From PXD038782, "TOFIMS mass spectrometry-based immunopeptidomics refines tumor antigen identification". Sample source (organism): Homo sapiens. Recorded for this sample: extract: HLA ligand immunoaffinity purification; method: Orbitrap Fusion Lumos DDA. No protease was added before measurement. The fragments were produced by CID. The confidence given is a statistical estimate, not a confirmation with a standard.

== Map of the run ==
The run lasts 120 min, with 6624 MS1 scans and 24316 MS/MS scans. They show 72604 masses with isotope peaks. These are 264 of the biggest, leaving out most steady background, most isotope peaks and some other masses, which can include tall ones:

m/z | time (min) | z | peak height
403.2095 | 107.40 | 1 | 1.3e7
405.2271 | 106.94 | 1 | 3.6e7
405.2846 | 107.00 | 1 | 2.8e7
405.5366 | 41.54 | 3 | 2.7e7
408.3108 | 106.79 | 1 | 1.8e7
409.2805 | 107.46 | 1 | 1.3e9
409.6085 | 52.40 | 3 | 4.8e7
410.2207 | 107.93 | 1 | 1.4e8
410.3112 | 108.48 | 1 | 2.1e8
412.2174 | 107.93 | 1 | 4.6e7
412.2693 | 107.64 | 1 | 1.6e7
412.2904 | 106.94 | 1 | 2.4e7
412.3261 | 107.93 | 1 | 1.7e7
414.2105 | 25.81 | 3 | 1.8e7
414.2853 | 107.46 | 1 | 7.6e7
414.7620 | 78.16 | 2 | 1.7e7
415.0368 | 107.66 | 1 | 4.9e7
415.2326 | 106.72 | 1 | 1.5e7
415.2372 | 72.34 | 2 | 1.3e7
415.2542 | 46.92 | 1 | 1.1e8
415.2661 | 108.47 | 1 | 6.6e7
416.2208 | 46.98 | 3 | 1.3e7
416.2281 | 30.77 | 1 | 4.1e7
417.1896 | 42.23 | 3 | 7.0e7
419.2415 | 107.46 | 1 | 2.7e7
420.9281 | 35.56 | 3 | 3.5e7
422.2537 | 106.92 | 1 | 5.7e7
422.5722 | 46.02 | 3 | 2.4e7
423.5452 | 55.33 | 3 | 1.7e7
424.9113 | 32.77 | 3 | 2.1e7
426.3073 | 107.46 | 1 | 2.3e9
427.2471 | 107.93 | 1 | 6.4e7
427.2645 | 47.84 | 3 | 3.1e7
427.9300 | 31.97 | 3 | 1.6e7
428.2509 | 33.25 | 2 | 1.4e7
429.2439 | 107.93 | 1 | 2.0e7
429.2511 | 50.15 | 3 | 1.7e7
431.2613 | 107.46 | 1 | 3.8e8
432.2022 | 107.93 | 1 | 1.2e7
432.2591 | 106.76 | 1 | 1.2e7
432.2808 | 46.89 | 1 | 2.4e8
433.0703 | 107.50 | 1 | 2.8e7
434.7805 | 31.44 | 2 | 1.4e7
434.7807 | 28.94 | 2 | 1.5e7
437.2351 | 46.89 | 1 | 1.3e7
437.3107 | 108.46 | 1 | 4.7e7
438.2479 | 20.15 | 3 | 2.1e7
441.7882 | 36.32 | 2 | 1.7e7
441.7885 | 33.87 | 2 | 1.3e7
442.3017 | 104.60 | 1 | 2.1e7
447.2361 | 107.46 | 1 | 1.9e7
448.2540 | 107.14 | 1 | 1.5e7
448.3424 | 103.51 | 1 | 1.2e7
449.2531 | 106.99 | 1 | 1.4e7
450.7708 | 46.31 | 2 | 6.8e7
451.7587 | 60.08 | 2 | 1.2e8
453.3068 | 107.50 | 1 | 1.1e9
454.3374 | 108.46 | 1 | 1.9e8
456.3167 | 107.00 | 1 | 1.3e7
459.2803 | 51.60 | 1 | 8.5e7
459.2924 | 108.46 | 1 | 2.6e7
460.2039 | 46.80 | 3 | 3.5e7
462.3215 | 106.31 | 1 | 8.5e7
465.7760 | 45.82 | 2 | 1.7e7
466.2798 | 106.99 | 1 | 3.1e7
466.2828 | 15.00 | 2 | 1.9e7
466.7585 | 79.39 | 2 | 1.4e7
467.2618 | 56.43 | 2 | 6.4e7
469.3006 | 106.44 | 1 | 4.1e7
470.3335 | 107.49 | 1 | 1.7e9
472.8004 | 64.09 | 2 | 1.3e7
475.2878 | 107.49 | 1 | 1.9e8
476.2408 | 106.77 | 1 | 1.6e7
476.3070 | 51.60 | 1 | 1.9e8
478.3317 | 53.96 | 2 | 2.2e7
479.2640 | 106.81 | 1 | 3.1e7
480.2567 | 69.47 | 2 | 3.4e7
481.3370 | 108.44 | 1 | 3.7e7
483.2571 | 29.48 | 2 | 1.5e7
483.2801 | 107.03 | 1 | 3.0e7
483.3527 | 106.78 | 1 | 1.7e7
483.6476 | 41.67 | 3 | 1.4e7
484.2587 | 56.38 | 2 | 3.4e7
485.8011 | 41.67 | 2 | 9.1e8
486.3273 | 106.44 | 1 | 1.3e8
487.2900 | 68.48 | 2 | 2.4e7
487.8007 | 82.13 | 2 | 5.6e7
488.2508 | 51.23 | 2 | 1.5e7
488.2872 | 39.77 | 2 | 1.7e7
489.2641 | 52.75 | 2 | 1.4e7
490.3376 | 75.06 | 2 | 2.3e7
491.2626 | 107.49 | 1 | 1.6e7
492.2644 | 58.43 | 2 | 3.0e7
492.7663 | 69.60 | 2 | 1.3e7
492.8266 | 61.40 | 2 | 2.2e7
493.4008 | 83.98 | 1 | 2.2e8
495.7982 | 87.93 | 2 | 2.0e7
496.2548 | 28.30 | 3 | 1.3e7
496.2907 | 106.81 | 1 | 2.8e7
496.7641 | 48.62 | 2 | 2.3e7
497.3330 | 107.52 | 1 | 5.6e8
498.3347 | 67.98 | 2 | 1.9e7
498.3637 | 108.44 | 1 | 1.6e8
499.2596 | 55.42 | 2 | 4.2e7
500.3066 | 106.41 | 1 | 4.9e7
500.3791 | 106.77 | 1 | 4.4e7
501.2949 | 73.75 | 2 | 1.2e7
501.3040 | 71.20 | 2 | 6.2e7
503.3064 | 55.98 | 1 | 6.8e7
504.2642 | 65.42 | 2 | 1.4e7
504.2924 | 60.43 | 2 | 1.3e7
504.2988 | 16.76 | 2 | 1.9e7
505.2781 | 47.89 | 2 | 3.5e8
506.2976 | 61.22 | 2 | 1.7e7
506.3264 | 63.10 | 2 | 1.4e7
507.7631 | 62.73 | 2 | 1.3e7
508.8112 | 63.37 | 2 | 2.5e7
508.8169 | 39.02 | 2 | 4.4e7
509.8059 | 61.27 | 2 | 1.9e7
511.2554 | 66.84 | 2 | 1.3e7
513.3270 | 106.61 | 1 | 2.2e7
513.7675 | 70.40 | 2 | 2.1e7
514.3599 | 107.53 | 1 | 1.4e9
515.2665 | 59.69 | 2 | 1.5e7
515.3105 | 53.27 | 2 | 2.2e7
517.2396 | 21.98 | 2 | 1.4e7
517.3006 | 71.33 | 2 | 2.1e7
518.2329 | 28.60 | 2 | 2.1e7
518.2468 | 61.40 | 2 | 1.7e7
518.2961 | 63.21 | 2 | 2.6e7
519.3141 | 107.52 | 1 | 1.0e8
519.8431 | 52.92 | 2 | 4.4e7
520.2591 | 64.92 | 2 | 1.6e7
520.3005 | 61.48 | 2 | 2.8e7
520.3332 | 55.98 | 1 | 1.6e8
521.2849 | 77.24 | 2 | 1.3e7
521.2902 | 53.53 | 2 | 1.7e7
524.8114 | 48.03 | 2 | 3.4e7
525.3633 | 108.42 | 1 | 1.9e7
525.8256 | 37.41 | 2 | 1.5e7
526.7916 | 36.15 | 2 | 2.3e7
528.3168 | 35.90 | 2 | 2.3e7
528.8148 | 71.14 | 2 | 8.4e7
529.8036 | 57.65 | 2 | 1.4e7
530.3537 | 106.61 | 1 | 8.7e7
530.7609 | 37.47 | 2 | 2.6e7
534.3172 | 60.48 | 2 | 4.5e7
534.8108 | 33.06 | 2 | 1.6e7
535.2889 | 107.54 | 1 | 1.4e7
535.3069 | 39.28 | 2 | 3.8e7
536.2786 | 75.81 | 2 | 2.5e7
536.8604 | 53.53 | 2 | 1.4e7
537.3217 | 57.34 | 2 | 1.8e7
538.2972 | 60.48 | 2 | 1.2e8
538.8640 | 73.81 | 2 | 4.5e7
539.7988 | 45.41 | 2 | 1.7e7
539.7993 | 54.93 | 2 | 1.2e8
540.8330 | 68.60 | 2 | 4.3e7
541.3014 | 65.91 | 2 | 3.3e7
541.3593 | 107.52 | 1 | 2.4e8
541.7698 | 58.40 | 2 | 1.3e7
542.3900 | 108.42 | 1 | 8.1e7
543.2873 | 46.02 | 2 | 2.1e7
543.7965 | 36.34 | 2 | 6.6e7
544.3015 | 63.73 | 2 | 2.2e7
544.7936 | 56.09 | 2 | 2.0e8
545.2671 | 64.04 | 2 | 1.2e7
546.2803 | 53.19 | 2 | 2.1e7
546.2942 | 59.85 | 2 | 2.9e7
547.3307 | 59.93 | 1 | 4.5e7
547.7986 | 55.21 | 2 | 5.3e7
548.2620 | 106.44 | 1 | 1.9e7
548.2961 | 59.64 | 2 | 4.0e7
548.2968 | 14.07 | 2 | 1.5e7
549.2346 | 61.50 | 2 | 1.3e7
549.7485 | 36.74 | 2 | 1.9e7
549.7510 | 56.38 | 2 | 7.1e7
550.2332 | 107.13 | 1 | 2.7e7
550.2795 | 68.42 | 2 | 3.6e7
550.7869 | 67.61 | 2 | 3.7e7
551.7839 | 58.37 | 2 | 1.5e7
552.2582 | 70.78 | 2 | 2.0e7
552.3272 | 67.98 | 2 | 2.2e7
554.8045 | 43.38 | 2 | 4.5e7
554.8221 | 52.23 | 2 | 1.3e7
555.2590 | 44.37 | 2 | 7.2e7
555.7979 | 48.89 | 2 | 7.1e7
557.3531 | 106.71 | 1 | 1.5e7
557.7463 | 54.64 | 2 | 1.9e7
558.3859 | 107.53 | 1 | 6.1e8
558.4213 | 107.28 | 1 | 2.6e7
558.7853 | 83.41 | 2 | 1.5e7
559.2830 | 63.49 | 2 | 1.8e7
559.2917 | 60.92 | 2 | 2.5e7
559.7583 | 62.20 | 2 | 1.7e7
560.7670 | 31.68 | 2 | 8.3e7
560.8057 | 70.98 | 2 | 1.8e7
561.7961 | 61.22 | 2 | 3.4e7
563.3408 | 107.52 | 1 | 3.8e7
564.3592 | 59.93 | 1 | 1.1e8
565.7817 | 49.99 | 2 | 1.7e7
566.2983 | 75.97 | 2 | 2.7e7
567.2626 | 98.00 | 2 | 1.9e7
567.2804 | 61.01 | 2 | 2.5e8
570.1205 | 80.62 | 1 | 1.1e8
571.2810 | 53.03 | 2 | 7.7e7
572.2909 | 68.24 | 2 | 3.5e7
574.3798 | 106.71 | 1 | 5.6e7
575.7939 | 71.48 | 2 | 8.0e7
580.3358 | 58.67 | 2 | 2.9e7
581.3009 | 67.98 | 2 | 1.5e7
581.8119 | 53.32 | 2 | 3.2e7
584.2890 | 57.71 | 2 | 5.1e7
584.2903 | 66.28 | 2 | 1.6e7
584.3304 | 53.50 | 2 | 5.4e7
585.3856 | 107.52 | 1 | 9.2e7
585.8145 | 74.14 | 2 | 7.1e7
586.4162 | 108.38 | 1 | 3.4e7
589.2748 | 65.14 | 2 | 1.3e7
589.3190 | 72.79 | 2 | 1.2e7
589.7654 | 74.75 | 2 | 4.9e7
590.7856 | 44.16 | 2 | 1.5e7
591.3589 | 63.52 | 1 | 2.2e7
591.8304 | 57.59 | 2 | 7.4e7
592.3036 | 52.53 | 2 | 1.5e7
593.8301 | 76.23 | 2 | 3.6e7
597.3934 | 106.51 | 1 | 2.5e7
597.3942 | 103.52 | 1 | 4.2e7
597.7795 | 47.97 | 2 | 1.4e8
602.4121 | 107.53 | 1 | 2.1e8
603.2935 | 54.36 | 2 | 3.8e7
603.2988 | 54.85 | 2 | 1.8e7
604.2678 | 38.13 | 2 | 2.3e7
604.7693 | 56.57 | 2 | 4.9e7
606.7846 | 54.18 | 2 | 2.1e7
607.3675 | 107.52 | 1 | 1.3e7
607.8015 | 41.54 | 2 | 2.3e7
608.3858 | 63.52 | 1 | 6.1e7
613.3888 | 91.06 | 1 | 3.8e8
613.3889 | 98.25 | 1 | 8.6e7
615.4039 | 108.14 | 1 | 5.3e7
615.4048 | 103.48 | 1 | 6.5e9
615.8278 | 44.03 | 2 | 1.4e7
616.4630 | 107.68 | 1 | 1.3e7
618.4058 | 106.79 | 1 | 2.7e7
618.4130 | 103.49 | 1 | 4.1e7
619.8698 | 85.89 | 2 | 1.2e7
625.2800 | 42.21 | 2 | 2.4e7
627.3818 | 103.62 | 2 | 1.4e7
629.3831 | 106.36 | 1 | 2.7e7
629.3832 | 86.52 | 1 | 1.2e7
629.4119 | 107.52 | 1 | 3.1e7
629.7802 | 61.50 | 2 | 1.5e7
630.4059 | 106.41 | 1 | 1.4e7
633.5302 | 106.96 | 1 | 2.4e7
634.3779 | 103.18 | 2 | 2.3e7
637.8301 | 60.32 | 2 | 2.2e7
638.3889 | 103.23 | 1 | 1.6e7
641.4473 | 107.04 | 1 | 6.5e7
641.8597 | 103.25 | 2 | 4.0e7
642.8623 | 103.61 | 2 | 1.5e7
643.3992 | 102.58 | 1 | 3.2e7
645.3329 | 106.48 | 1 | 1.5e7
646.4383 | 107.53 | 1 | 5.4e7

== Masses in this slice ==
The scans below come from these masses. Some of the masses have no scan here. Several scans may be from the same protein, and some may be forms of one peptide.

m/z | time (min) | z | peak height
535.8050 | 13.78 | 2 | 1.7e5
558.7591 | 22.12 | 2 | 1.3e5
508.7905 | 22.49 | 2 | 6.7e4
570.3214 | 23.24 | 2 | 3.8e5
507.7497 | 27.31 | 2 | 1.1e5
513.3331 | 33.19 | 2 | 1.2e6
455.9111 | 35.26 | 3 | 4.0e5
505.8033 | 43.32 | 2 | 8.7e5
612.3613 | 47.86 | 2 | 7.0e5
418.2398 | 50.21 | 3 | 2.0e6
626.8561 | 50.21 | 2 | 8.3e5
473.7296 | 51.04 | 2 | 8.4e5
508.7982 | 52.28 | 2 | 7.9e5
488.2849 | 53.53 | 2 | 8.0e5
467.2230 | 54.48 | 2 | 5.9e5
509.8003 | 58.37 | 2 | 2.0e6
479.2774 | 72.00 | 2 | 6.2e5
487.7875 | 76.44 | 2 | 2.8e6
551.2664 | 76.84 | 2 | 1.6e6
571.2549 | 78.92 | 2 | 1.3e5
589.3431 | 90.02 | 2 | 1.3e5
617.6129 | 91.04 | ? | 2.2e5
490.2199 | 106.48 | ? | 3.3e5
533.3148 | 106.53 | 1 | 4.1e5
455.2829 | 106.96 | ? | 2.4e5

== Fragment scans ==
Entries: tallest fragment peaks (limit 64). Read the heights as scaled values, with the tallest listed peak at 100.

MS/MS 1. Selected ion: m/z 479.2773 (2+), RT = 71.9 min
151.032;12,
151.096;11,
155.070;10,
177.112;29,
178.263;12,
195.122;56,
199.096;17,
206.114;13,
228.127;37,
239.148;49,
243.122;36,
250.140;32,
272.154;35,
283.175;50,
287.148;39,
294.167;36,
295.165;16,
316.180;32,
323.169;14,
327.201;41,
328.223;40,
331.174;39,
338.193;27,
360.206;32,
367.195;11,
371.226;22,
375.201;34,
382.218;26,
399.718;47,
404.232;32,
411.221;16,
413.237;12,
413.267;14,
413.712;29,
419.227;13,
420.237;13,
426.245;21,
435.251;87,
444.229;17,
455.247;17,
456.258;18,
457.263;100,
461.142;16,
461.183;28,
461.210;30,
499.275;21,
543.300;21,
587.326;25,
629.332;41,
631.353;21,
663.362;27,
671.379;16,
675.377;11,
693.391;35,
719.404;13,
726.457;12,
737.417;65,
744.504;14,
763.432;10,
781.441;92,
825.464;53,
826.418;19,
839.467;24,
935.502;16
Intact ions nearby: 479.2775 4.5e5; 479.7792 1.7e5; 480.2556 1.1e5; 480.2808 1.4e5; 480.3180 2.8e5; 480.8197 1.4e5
Assignment: no reliable match

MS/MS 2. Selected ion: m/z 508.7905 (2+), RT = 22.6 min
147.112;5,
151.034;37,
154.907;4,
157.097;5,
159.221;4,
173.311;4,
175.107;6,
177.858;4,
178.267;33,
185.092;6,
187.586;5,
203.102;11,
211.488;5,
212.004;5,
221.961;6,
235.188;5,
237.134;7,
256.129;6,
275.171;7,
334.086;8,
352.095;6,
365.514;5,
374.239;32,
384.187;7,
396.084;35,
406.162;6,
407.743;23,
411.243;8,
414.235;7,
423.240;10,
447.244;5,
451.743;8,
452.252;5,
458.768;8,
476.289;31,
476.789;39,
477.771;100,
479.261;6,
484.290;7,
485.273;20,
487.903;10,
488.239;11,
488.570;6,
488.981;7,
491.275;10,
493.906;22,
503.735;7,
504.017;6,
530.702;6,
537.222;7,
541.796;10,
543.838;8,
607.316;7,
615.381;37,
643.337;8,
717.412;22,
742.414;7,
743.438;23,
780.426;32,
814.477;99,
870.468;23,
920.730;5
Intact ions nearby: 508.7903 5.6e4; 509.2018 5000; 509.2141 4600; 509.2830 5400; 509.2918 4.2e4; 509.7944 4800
Assignment: TTAQLQVQK (prob. 99%)
Protein: Microtubule-actin cross-linking factor 1, isoforms 6/7 (MACF1, O94854)
Explained peaks:
y1 147.112
a2 175.107
b2-H2O 185.092
b2 203.102
b3-H2O 256.129
y2 275.171
y3 374.239
b4-H2O 384.187
y7++ 407.743
internal TAQL 414.235
y4-H2O 484.290
y4-NH3 485.273
y5 615.381
b6 643.337
b7 742.414
y6 743.438
y7 814.477
b8 870.468

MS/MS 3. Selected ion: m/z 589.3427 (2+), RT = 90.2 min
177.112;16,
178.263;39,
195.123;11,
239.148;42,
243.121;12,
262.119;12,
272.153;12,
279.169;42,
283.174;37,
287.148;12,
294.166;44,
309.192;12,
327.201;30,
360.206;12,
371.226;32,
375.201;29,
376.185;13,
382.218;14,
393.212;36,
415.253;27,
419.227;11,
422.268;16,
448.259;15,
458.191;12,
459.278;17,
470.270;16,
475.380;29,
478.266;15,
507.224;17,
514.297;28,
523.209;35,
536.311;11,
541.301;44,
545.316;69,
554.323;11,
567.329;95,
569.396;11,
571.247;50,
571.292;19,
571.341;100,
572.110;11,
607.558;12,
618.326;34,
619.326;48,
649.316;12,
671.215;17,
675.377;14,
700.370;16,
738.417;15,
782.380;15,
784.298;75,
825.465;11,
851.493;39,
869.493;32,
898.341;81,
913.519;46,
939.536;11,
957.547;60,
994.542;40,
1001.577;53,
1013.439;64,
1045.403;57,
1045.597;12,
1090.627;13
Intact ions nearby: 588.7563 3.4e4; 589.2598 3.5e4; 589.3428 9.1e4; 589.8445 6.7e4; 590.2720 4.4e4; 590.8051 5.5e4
Assignment: none found

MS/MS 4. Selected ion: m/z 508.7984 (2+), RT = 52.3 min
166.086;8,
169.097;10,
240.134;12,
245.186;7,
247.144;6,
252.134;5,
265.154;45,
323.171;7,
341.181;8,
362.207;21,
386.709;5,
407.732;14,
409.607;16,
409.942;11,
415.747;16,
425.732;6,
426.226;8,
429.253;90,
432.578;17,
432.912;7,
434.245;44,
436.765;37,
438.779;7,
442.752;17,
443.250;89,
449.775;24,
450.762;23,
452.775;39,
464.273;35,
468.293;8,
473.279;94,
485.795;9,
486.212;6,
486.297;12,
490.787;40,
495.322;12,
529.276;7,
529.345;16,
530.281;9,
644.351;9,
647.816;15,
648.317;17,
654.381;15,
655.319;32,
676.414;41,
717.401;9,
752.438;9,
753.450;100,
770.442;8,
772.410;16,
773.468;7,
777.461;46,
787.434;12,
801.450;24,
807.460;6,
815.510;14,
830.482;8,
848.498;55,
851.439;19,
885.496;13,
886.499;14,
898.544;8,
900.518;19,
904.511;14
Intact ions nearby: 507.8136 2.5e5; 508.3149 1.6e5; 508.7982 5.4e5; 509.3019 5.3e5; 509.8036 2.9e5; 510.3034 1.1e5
Assignment: APATFRQLL (prob. 99%)
Protein: N-acetyltransferase 8 (NAT8, Q9UHE5)
Explained peaks:
b2 169.097
b3 240.134
y2 245.186
b4-H2O 323.171
b4 341.181
b7++ 386.709
y7-H2O++ 415.747
b8-H2O++ 434.245
b8++ 443.250
y8-H2O++ 464.273
y8++ 473.279
y4 529.345
b6 644.351
y5 676.414
b7 772.410
y6 777.461
y7-H2O 830.482
y7 848.498
b8 885.496
b8 isotope 886.499

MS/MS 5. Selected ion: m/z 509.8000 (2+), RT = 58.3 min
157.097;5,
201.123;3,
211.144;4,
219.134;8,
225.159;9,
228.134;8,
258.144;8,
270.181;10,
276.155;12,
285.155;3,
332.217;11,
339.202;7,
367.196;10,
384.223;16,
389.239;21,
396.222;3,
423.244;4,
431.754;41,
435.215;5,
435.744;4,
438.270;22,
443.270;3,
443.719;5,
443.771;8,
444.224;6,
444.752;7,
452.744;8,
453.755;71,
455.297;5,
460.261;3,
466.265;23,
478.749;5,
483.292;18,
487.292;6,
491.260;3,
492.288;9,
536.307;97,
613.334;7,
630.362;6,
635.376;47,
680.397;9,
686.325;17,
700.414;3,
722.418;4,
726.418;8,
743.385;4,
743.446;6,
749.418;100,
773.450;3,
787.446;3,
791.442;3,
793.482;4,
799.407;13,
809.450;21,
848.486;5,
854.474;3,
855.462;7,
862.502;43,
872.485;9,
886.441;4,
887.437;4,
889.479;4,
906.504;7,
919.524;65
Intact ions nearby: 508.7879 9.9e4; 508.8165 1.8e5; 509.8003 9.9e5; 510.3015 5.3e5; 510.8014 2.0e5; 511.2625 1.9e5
Assignment: VGLNVFLEK (prob. 99%)
Protein: Signal recognition particle 19 kDa protein (SRP19, P09132)
Explained peaks:
b2 157.097
internal LN 228.134
y2-H2O 258.144
b3 270.181
y2 276.155
internal GLN 285.155
b4-NH3 367.196
b4 384.223
y3 389.239
y7-NH3++ 423.244
y7++ 431.754
a5 455.297
y8++ 460.261
b5-NH3 466.265
b5 483.292
y4 536.307
b6-NH3 613.334
b6 630.362
y5 635.376
b7-NH3 726.418
b7 743.446
y6 749.418
b8-H2O 854.474
b8-NH3 855.462
y7 862.502
b8 872.485
y8 919.524

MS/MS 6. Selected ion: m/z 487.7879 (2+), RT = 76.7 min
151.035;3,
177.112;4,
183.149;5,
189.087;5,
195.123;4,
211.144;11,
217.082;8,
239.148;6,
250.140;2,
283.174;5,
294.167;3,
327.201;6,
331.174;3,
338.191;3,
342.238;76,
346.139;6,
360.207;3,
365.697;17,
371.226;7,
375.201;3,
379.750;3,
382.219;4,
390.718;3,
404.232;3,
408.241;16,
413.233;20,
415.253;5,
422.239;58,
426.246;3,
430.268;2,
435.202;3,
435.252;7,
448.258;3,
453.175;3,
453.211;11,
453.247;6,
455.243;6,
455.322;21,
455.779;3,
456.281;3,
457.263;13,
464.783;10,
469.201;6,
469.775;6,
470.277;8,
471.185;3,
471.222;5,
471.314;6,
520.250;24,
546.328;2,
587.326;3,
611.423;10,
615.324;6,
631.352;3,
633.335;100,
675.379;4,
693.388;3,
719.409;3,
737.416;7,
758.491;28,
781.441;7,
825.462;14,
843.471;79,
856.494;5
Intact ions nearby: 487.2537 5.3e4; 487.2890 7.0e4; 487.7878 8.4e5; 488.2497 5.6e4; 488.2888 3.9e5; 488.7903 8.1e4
Assignment: DTFRIPLI (prob. 99%)
Protein: Sialidase-1 (NEU1, Q99519)
Explained peaks:
internal IP-CO 183.149
a2 189.087
internal IP 211.144
b2 217.082
y3 342.238
b3-H2O 346.139
b6++ 365.697
y6++ 379.750
b7-H2O++ 413.233
b7++ 422.239
y7++ 430.268
y4 455.322
b4 520.250
y5 611.423
b5-H2O 615.324
b5 633.335
y6 758.491
b7-H2O 825.462
b7 843.471

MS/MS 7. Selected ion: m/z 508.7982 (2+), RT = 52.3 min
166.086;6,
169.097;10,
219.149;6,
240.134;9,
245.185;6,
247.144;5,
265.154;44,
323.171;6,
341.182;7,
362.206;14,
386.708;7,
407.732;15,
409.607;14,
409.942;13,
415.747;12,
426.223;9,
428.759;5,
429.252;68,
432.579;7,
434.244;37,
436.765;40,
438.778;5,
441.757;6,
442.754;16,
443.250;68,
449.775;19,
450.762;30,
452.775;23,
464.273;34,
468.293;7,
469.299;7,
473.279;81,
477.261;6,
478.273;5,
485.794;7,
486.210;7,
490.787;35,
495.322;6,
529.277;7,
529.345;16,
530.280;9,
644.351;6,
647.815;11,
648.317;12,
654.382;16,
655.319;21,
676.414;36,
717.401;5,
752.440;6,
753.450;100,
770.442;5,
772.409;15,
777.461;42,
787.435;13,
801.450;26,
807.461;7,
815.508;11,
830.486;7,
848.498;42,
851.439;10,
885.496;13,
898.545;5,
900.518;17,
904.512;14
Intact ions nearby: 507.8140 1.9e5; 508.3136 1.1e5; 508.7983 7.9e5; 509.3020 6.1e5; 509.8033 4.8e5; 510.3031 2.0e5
The same precursor as scan 4 and at about the same time. The peaks in common include scan 4's b8, b8++, y2, y4, y5, y6, y7 and y8++.
Assignment: APATFRQLL (prob. 99%)
Protein: N-acetyltransferase 8 (NAT8, Q9UHE5)
Explained peaks:
b2 169.097
b3 240.134
y2 245.185
b4-H2O 323.171
b4 341.182
b7++ 386.708
y7-H2O++ 415.747
b8-H2O++ 434.244
b8++ 443.250
y8-H2O++ 464.273
y8++ 473.279
y4 529.345
b6 644.351
y5 676.414
b7 772.409
y6 777.461
y7-H2O 830.486
y7 848.498
b8 885.496

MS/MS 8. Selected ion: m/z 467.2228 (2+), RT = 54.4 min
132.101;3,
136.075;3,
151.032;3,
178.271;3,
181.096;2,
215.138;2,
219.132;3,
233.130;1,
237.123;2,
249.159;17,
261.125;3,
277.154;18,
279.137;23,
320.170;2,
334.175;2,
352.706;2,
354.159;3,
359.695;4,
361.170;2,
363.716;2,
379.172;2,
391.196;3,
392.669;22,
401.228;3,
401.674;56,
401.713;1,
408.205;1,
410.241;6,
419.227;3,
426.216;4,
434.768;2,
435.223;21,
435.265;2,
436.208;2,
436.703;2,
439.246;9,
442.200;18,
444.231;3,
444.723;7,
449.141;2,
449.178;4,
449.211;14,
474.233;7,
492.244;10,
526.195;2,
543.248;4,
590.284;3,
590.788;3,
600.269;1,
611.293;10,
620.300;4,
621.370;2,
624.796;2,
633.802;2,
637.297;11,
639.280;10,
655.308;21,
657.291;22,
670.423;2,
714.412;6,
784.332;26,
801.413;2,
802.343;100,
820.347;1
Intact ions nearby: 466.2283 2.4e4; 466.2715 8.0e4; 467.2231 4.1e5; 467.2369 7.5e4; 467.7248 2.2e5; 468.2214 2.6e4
Assignment: IYGGTYM(+15.99)L (prob. 99%)
Protein: Rab GDP dissociation inhibitor alpha (GDI1, P31150) (or a close relative)
Explained peaks:
y1 132.101
imm(Y) 136.075
y2-CH4SO 215.138
a2 249.159
y2-H2O 261.125
b2 277.154
y2 279.137
b3 334.175
b4 391.196
precursor-CH4SO++ 435.223
y3 442.200
b5-H2O 474.233
b5 492.244
y4 543.248
y5 600.269
b6-H2O 637.297
y6-H2O 639.280
b6 655.308
y6 657.291
b7-H2O 784.332
b7 802.343
y7 820.347

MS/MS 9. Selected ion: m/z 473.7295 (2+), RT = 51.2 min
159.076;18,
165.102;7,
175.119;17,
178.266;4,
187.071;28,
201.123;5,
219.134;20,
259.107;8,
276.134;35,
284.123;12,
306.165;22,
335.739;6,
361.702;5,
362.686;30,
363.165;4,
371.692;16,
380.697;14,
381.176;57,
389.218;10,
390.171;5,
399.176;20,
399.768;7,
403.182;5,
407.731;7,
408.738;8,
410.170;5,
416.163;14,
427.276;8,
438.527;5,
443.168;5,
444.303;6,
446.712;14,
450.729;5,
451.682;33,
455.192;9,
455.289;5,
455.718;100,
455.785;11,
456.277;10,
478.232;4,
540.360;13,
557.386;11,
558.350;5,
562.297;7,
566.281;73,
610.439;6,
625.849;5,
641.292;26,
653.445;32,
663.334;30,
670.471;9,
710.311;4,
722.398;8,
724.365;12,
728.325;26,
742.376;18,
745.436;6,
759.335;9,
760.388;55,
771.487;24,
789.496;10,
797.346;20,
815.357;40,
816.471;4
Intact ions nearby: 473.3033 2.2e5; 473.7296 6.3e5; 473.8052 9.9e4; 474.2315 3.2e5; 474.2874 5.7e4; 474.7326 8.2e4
Assignment: DAPPPYSSI (prob. 99%)
Protein: NEDD4 family-interacting protein 1 (NDFIP1, Q9BT67)
Explained peaks:
a2 159.076
b2 187.071
y2-H2O 201.123
y2 219.134
b3 284.123
y3 306.165
b4-H2O 363.165
b4 381.176
b5 478.232
y5 566.281
b6 641.292
y6 663.334
b7-H2O 710.311
b7 728.325
y7-H2O 742.376
y7 760.388
b8-H2O 797.346
b8 815.357

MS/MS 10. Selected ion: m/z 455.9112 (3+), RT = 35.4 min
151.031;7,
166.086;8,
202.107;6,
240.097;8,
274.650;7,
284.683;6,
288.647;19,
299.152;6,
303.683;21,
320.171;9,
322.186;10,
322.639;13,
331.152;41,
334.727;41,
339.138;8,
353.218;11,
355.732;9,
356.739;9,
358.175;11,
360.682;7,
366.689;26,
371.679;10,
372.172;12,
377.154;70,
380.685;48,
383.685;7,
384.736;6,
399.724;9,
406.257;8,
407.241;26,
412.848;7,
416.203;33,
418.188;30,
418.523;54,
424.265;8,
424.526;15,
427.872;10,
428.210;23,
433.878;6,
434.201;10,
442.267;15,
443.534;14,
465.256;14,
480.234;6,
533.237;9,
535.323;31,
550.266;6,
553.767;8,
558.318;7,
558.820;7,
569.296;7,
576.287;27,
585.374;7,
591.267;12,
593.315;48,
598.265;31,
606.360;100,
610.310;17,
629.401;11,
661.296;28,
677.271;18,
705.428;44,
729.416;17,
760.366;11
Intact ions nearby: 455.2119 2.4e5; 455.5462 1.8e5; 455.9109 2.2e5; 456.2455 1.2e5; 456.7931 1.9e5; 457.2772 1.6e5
Assignment: KQM(+15.99)EQVAQFLK (prob. 99%)
Protein: Transgelin (TAGLN, Q01995)
Explained peaks:
y5++ 303.683
b5-NH3++ 322.639
b5++ 331.152
y6++ 353.218
b6-H2O++ 371.679
b6-NH3++ 372.172
b6++ 380.685
b7++ 416.203
internal EQVA 428.210
b8++ 480.234
b4 533.237
y4 535.323
b9++ 553.767
y5 606.360
b10++ 610.310
b5 661.296
y6 705.428
b6 760.366

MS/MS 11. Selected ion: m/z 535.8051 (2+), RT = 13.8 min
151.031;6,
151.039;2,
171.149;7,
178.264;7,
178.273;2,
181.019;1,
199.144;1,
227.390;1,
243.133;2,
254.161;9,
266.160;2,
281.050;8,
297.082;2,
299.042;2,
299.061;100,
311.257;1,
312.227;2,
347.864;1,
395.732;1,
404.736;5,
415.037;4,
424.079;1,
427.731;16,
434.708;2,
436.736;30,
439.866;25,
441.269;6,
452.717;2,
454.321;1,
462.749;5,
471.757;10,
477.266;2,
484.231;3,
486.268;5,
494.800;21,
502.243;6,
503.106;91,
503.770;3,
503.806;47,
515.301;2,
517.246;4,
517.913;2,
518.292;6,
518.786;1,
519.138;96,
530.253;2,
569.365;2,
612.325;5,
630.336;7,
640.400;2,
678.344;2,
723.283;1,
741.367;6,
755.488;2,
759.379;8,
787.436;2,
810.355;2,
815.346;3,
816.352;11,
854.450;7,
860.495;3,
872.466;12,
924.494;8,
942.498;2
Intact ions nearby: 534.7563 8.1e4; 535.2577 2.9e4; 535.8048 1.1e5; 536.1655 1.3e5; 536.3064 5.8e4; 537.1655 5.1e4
Assignment: VVLEKAM(+15.99)HK (prob. 99%)
Protein: Ras and Rab interactor 2 (RIN2, Q8WYP3)
Explained peaks:
a2 171.149
b2 199.144
y2-H2O 266.160
b3 312.227
y7-CH4SO++ 404.736
y7-H2O++ 427.731
y7++ 436.736
b4 441.269
b8++ 462.749
y8-H2O++ 477.266
y4-H2O 484.231
y8++ 486.268
y4 502.243
precursor-CH4SO++ 503.806
b5 569.365
y5 630.336
b6 640.400
y6-H2O 741.367
y6 759.379
b7 787.436
y7-H2O 854.450
b8-CH4SO 860.495
y7 872.466
b8 924.494

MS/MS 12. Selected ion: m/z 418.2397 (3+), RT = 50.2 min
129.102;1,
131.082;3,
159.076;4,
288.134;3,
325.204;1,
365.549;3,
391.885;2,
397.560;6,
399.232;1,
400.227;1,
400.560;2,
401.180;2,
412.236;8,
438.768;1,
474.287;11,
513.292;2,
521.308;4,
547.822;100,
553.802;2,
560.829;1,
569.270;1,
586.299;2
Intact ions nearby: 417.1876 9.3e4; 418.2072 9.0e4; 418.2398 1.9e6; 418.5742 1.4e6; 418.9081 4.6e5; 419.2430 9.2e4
Assignment: GTFANIKLFNK (prob. 99%)
Protein: Iron-responsive element-binding protein 2 (IREB2, P48200)
Explained peaks:
y1-H2O 129.102
y2++ 131.082
b2 159.076
b3-H2O 288.134
y5++ 325.204
y9+++ 365.549
y10+++ 399.232
precursor-H2O+++ 412.236
y7++ 438.768
y8++ 474.287
y4 521.308
y9++ 547.822
b10++ 553.802
b6-H2O 586.299

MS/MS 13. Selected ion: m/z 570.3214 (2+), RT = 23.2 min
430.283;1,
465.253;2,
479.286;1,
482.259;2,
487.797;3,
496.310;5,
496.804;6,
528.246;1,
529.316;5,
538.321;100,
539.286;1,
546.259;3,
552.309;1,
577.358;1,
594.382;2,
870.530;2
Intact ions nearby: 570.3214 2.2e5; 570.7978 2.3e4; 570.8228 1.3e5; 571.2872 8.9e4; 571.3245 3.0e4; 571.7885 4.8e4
Assignment: LPRRAPPVSM(+15.99) (prob. 90%)
Protein: C-X-C motif chemokine 14 (CXCL14, O95715)
Explained peaks:
y8++ 465.253
b9-NH3++ 479.286
y5-CH4SO 482.259
b9++ 487.797
y5-H2O 528.246
precursor-CH4SO++ 538.321
y5 546.259
b5-NH3 577.358
b5 594.382
b8-NH3 870.530

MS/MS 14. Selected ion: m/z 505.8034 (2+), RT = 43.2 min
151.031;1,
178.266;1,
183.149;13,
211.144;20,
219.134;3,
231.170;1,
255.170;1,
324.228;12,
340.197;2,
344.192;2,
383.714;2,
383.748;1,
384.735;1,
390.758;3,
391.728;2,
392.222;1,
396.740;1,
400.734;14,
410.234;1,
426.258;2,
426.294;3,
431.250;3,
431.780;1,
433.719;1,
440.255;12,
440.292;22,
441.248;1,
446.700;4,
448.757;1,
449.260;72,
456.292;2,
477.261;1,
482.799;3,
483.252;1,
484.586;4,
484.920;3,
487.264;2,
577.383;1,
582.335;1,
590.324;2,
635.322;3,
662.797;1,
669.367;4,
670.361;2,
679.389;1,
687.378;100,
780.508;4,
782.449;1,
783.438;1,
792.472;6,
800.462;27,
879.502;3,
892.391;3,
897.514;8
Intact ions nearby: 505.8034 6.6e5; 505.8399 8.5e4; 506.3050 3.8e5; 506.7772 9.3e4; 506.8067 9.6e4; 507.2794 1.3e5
Assignment: LPLPRSQSI (prob. 99%)
Protein: Folliculin-interacting protein 2 (FNIP2, Q9P278)
Explained peaks:
a2 183.149
b2 211.144
y2 219.134
b3 324.228
y6++ 344.192
y7-H2O++ 391.728
y7-NH3++ 392.222
b7++ 396.740
y7++ 400.734
b8-H2O++ 431.250
b8++ 440.255
y8++ 449.260
b5 577.383
y5 590.324
y6-H2O 669.367
internal PLPRSQ 679.389
y6 687.378
y7-H2O 782.449
y7-NH3 783.438
b7 792.472
y7 800.462
b8 879.502
y8 897.514

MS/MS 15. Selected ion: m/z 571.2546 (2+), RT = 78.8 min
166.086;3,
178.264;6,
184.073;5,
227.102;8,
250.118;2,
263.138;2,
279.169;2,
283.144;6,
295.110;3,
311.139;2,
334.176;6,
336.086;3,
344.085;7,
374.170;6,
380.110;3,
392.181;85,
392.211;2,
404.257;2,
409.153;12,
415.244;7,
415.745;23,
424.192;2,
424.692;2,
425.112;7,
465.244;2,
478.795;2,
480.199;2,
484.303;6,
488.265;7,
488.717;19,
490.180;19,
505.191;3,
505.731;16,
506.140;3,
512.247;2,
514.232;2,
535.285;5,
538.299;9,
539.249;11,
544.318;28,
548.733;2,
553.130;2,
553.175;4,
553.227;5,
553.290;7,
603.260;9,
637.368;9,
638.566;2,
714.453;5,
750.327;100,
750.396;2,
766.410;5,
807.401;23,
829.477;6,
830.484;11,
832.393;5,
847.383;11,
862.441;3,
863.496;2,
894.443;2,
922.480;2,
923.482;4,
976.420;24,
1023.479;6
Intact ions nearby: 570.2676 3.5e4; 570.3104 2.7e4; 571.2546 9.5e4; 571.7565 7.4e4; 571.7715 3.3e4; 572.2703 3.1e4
Assignment: FM(+15.99)PPNFPEF (prob. 99%)
Protein: Microtubule-actin cross-linking factor 1, isoforms 6/7 (MACF1, O94854)
Explained peaks:
y1 166.086
internal PE 227.102
b2 295.110
y3-H2O 374.170
y3 392.181
y4 539.249
b5 603.260
b6 750.327
b7 847.383
b8 976.420

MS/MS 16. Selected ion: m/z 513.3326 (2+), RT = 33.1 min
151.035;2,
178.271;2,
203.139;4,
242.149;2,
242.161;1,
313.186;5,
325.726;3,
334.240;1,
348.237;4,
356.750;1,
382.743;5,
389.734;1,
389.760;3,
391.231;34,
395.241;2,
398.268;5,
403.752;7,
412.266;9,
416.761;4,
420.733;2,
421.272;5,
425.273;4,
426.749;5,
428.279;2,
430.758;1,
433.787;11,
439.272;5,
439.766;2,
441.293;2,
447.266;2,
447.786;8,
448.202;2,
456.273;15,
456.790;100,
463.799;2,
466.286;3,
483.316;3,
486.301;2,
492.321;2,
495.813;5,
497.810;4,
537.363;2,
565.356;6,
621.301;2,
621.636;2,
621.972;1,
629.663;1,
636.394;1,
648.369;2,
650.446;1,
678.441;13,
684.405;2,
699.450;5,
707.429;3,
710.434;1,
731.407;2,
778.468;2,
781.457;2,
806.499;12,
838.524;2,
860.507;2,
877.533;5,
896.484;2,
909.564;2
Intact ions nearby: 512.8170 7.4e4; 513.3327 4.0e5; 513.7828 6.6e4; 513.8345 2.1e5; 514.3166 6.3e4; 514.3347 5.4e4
Assignment: VARRVLQAL (prob. 99%)
Protein: Small ribosomal subunit protein eS19 (RPS19, P39019)
Explained peaks:
y2 203.139
b4++ 242.161
y3-H2O 313.186
b6++ 348.237
b7-NH3++ 403.752
b7++ 412.266
y7++ 428.279
b8-NH3++ 439.272
b8++ 447.786
y8++ 463.799
b4-NH3 466.286
b4 483.316
b5-NH3 565.356
b6-NH3 678.441
y6 699.450
b7-NH3 806.499
y7-NH3 838.524
b8-NH3 877.533
y8-NH3 909.564

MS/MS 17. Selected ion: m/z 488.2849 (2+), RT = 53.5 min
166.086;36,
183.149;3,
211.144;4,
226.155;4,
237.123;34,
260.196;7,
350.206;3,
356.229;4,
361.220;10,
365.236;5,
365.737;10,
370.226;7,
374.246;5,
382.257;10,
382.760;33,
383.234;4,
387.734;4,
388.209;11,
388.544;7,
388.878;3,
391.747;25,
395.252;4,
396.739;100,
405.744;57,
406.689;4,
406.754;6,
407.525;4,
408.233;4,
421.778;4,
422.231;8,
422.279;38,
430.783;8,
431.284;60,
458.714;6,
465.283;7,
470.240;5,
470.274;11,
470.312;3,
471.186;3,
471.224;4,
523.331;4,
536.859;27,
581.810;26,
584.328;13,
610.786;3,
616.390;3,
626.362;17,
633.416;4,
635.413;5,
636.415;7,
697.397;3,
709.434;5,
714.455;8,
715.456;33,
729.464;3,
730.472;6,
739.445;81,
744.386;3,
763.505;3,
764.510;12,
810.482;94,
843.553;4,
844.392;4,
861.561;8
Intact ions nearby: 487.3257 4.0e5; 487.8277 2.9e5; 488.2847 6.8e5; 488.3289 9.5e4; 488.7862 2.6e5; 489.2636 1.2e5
Assignment: TPRGTLLAF (prob. 90%)
Protein: Sialidase-1 (NEU1, Q99519)
Explained peaks:
y1 166.086
y2 237.123
y3 350.206
b7-H2O++ 361.220
b7++ 370.226
b8-H2O++ 396.739
b8++ 405.744
b6 626.362
b7 739.445
b8 810.482

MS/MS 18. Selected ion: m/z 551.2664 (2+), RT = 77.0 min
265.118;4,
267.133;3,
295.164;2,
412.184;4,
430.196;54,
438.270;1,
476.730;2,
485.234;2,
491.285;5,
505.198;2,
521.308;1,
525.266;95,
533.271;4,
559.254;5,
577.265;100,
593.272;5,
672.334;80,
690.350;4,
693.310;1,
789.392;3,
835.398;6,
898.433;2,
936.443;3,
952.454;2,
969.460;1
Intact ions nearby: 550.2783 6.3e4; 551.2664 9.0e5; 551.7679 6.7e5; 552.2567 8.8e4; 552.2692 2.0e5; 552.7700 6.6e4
Assignment: GQPEIFYTF (prob. 99%)
Protein: Conserved oligomeric Golgi complex subunit 5 (COG5, Q9UP83)
Explained peaks:
internal YT 265.118
y2 267.133
b4 412.184
y3 430.196
b5 525.266
y4-H2O 559.254
y4 577.265
b6 672.334
y5 690.350
b7 835.398
y7-H2O 898.433
b8 936.443

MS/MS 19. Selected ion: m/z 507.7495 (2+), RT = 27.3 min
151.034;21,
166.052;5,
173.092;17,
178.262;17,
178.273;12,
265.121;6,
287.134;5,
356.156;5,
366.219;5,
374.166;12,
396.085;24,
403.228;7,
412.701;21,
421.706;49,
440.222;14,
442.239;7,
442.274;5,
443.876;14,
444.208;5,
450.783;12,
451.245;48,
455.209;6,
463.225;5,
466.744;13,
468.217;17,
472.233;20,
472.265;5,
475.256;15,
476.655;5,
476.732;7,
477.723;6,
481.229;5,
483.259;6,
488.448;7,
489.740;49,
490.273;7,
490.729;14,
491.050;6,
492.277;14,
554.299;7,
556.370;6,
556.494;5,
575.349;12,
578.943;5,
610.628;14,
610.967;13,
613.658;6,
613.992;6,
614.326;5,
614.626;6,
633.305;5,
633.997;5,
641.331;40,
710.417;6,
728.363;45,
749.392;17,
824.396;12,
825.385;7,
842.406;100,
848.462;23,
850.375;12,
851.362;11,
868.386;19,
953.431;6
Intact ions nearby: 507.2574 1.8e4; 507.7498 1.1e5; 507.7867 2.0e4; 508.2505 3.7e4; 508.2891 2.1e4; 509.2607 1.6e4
Assignment: ATNSSM(+15.99)FLK (prob. 99%)
Protein: Conserved oligomeric Golgi complex subunit 5 (COG5, Q9UP83)
Explained peaks:
b2 173.092
b3 287.134
b4-H2O 356.156
b4 374.166
y7-H2O++ 412.701
y7++ 421.706
y8-H2O++ 463.225
y8++ 472.233
y4 554.299
y5 641.331
y6 728.363
y7-H2O 824.396
y7-NH3 825.385
y7 842.406
b8-H2O 850.375
b8-NH3 851.362
b8 868.386

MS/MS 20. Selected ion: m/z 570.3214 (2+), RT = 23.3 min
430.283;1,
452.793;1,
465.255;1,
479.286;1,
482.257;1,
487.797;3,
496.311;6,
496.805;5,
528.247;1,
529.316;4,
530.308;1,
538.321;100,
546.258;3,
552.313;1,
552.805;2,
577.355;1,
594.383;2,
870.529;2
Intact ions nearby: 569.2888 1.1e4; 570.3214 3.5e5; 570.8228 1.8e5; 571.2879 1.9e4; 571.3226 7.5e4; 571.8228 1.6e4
The same precursor as scan 13 and at about the same time. The peaks in common include that scan's b5, b9++, y5 and y8++.
Assignment: LPRRAPPVSM(+15.99) (prob. 90%)
Protein: C-X-C motif chemokine 14 (CXCL14, O95715)
Explained peaks:
y8++ 465.255
b9-NH3++ 479.286
y5-CH4SO 482.257
b9++ 487.797
y5-H2O 528.247
precursor-CH4SO++ 538.321
y5 546.258
b5-NH3 577.355
b5 594.383
b8-NH3 870.529

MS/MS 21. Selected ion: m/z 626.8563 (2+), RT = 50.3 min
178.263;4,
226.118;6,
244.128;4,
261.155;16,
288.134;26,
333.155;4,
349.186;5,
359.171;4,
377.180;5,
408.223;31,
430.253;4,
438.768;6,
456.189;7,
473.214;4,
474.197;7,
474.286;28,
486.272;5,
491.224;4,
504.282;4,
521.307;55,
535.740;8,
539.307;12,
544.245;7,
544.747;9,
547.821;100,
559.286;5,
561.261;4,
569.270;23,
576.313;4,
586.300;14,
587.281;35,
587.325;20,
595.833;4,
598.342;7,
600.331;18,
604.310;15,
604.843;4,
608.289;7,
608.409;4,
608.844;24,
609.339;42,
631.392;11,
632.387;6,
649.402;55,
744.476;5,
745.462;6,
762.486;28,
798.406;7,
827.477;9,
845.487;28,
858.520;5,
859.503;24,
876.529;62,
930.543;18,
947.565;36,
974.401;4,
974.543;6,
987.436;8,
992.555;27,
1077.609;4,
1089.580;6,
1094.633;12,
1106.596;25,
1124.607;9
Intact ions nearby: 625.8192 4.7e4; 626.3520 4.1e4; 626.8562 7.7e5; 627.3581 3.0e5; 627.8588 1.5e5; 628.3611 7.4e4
The same neutral mass as scan 12, in a different charge state and at about the same time. Shared peaks include that scan's y4, y7++, y8++ and y9++.
Assignment: GTFANIKLFNK (prob. 99%)
Protein: Iron-responsive element-binding protein 2 (IREB2, P48200)
Explained peaks:
y2-NH3 244.128
y2 261.155
b3-H2O 288.134
internal FAN 333.155
a4 349.186
b4-H2O 359.171
b4 377.180
y3 408.223
y7-NH3++ 430.253
y7++ 438.768
b5-H2O 473.214
b5-NH3 474.197
y8++ 474.286
b5 491.224
y4-NH3 504.282
y4 521.307
y9-NH3++ 539.307
y9++ 547.821
a6 576.313
b6-H2O 586.300
b6-NH3 587.281
y10++ 598.342
b6 604.310
y5 649.402
y6-NH3 745.462
y6 762.486
b8-H2O 827.477
b8 845.487
y7-NH3 859.503
y7 876.529
y8-NH3 930.543
y8 947.565
b9-H2O 974.543
b9 992.555
y9-NH3 1077.609
b10-NH3 1089.580
y9 1094.633
b10 1106.596

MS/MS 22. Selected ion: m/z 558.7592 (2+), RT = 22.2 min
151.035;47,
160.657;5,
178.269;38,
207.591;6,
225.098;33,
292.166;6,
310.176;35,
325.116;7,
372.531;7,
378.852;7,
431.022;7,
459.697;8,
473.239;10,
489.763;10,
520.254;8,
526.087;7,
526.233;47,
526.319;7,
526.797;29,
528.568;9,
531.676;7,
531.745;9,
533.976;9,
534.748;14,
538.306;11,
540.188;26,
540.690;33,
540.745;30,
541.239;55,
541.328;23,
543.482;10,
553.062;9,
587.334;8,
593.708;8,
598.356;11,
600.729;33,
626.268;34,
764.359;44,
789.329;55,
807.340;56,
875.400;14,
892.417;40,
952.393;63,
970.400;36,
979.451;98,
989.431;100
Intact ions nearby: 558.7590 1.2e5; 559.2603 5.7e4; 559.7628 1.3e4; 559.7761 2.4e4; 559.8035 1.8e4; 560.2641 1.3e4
Assignment: HSQSGFYYK (prob. 99%)
Protein: Nucleolar protein 10 (NOL10, Q9BSC4)
Explained peaks:
b2 225.098
y2-H2O 292.166
y2 310.176
y3 473.239
b6-H2O 626.268
y6 764.359
b7-H2O 789.329
b7 807.340
y7 892.417
b8-H2O 952.393
b8 970.400
y8 979.451

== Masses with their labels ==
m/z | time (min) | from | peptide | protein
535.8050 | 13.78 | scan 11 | VVLEKAM(+15.99)HK | RIN2
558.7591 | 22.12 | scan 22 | HSQSGFYYK | NOL10
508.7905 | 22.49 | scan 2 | TTAQLQVQK | MACF1
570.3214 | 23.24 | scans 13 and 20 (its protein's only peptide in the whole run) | LPRRAPPVSM(+15.99) | CXCL14 (rests on one peptide)
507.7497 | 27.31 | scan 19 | ATNSSM(+15.99)FLK | COG5
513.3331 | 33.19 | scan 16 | VARRVLQAL | RPS19
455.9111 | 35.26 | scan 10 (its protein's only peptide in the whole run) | KQM(+15.99)EQVAQFLK | TAGLN (rests on one peptide)
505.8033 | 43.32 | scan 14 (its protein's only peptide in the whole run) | LPLPRSQSI | FNIP2 (rests on one peptide)
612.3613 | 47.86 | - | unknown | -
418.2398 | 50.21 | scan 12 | GTFANIKLFNK | IREB2
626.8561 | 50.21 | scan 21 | GTFANIKLFNK | IREB2
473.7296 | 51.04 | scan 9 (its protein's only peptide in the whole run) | DAPPPYSSI | NDFIP1 (rests on one peptide)
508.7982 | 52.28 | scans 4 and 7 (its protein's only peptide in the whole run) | APATFRQLL | NAT8 (rests on one peptide)
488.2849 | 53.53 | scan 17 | TPRGTLLAF | NEU1
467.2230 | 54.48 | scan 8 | IYGGTYM(+15.99)L | GDI1 (or a close relative)
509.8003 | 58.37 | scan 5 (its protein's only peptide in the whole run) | VGLNVFLEK | SRP19 (rests on one peptide)
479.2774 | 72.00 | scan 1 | unknown | -
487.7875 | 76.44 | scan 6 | DTFRIPLI | NEU1
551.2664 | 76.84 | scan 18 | GQPEIFYTF | COG5
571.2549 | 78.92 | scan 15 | FM(+15.99)PPNFPEF | MACF1
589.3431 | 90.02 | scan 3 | unknown | -
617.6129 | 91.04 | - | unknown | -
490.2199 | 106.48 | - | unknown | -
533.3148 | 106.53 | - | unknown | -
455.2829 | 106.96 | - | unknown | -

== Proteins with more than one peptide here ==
- Scans 2 and 15: 2 peptides of Microtubule-actin cross-linking factor 1, isoforms 6/7 (MACF1, O94854). These scans cover residues 136-144 and 1834-1842 of its 3515 residues.
- Scans 6 and 17: 2 peptides of Sialidase-1 (NEU1, Q99519). These scans cover residues 75-82 and 85-93 of its 415 residues.
- Scans 18 and 19: 2 peptides of Conserved oligomeric Golgi complex subunit 5 (COG5, Q9UP83). These scans cover residues 375-383 and 398-406 of its 860 residues.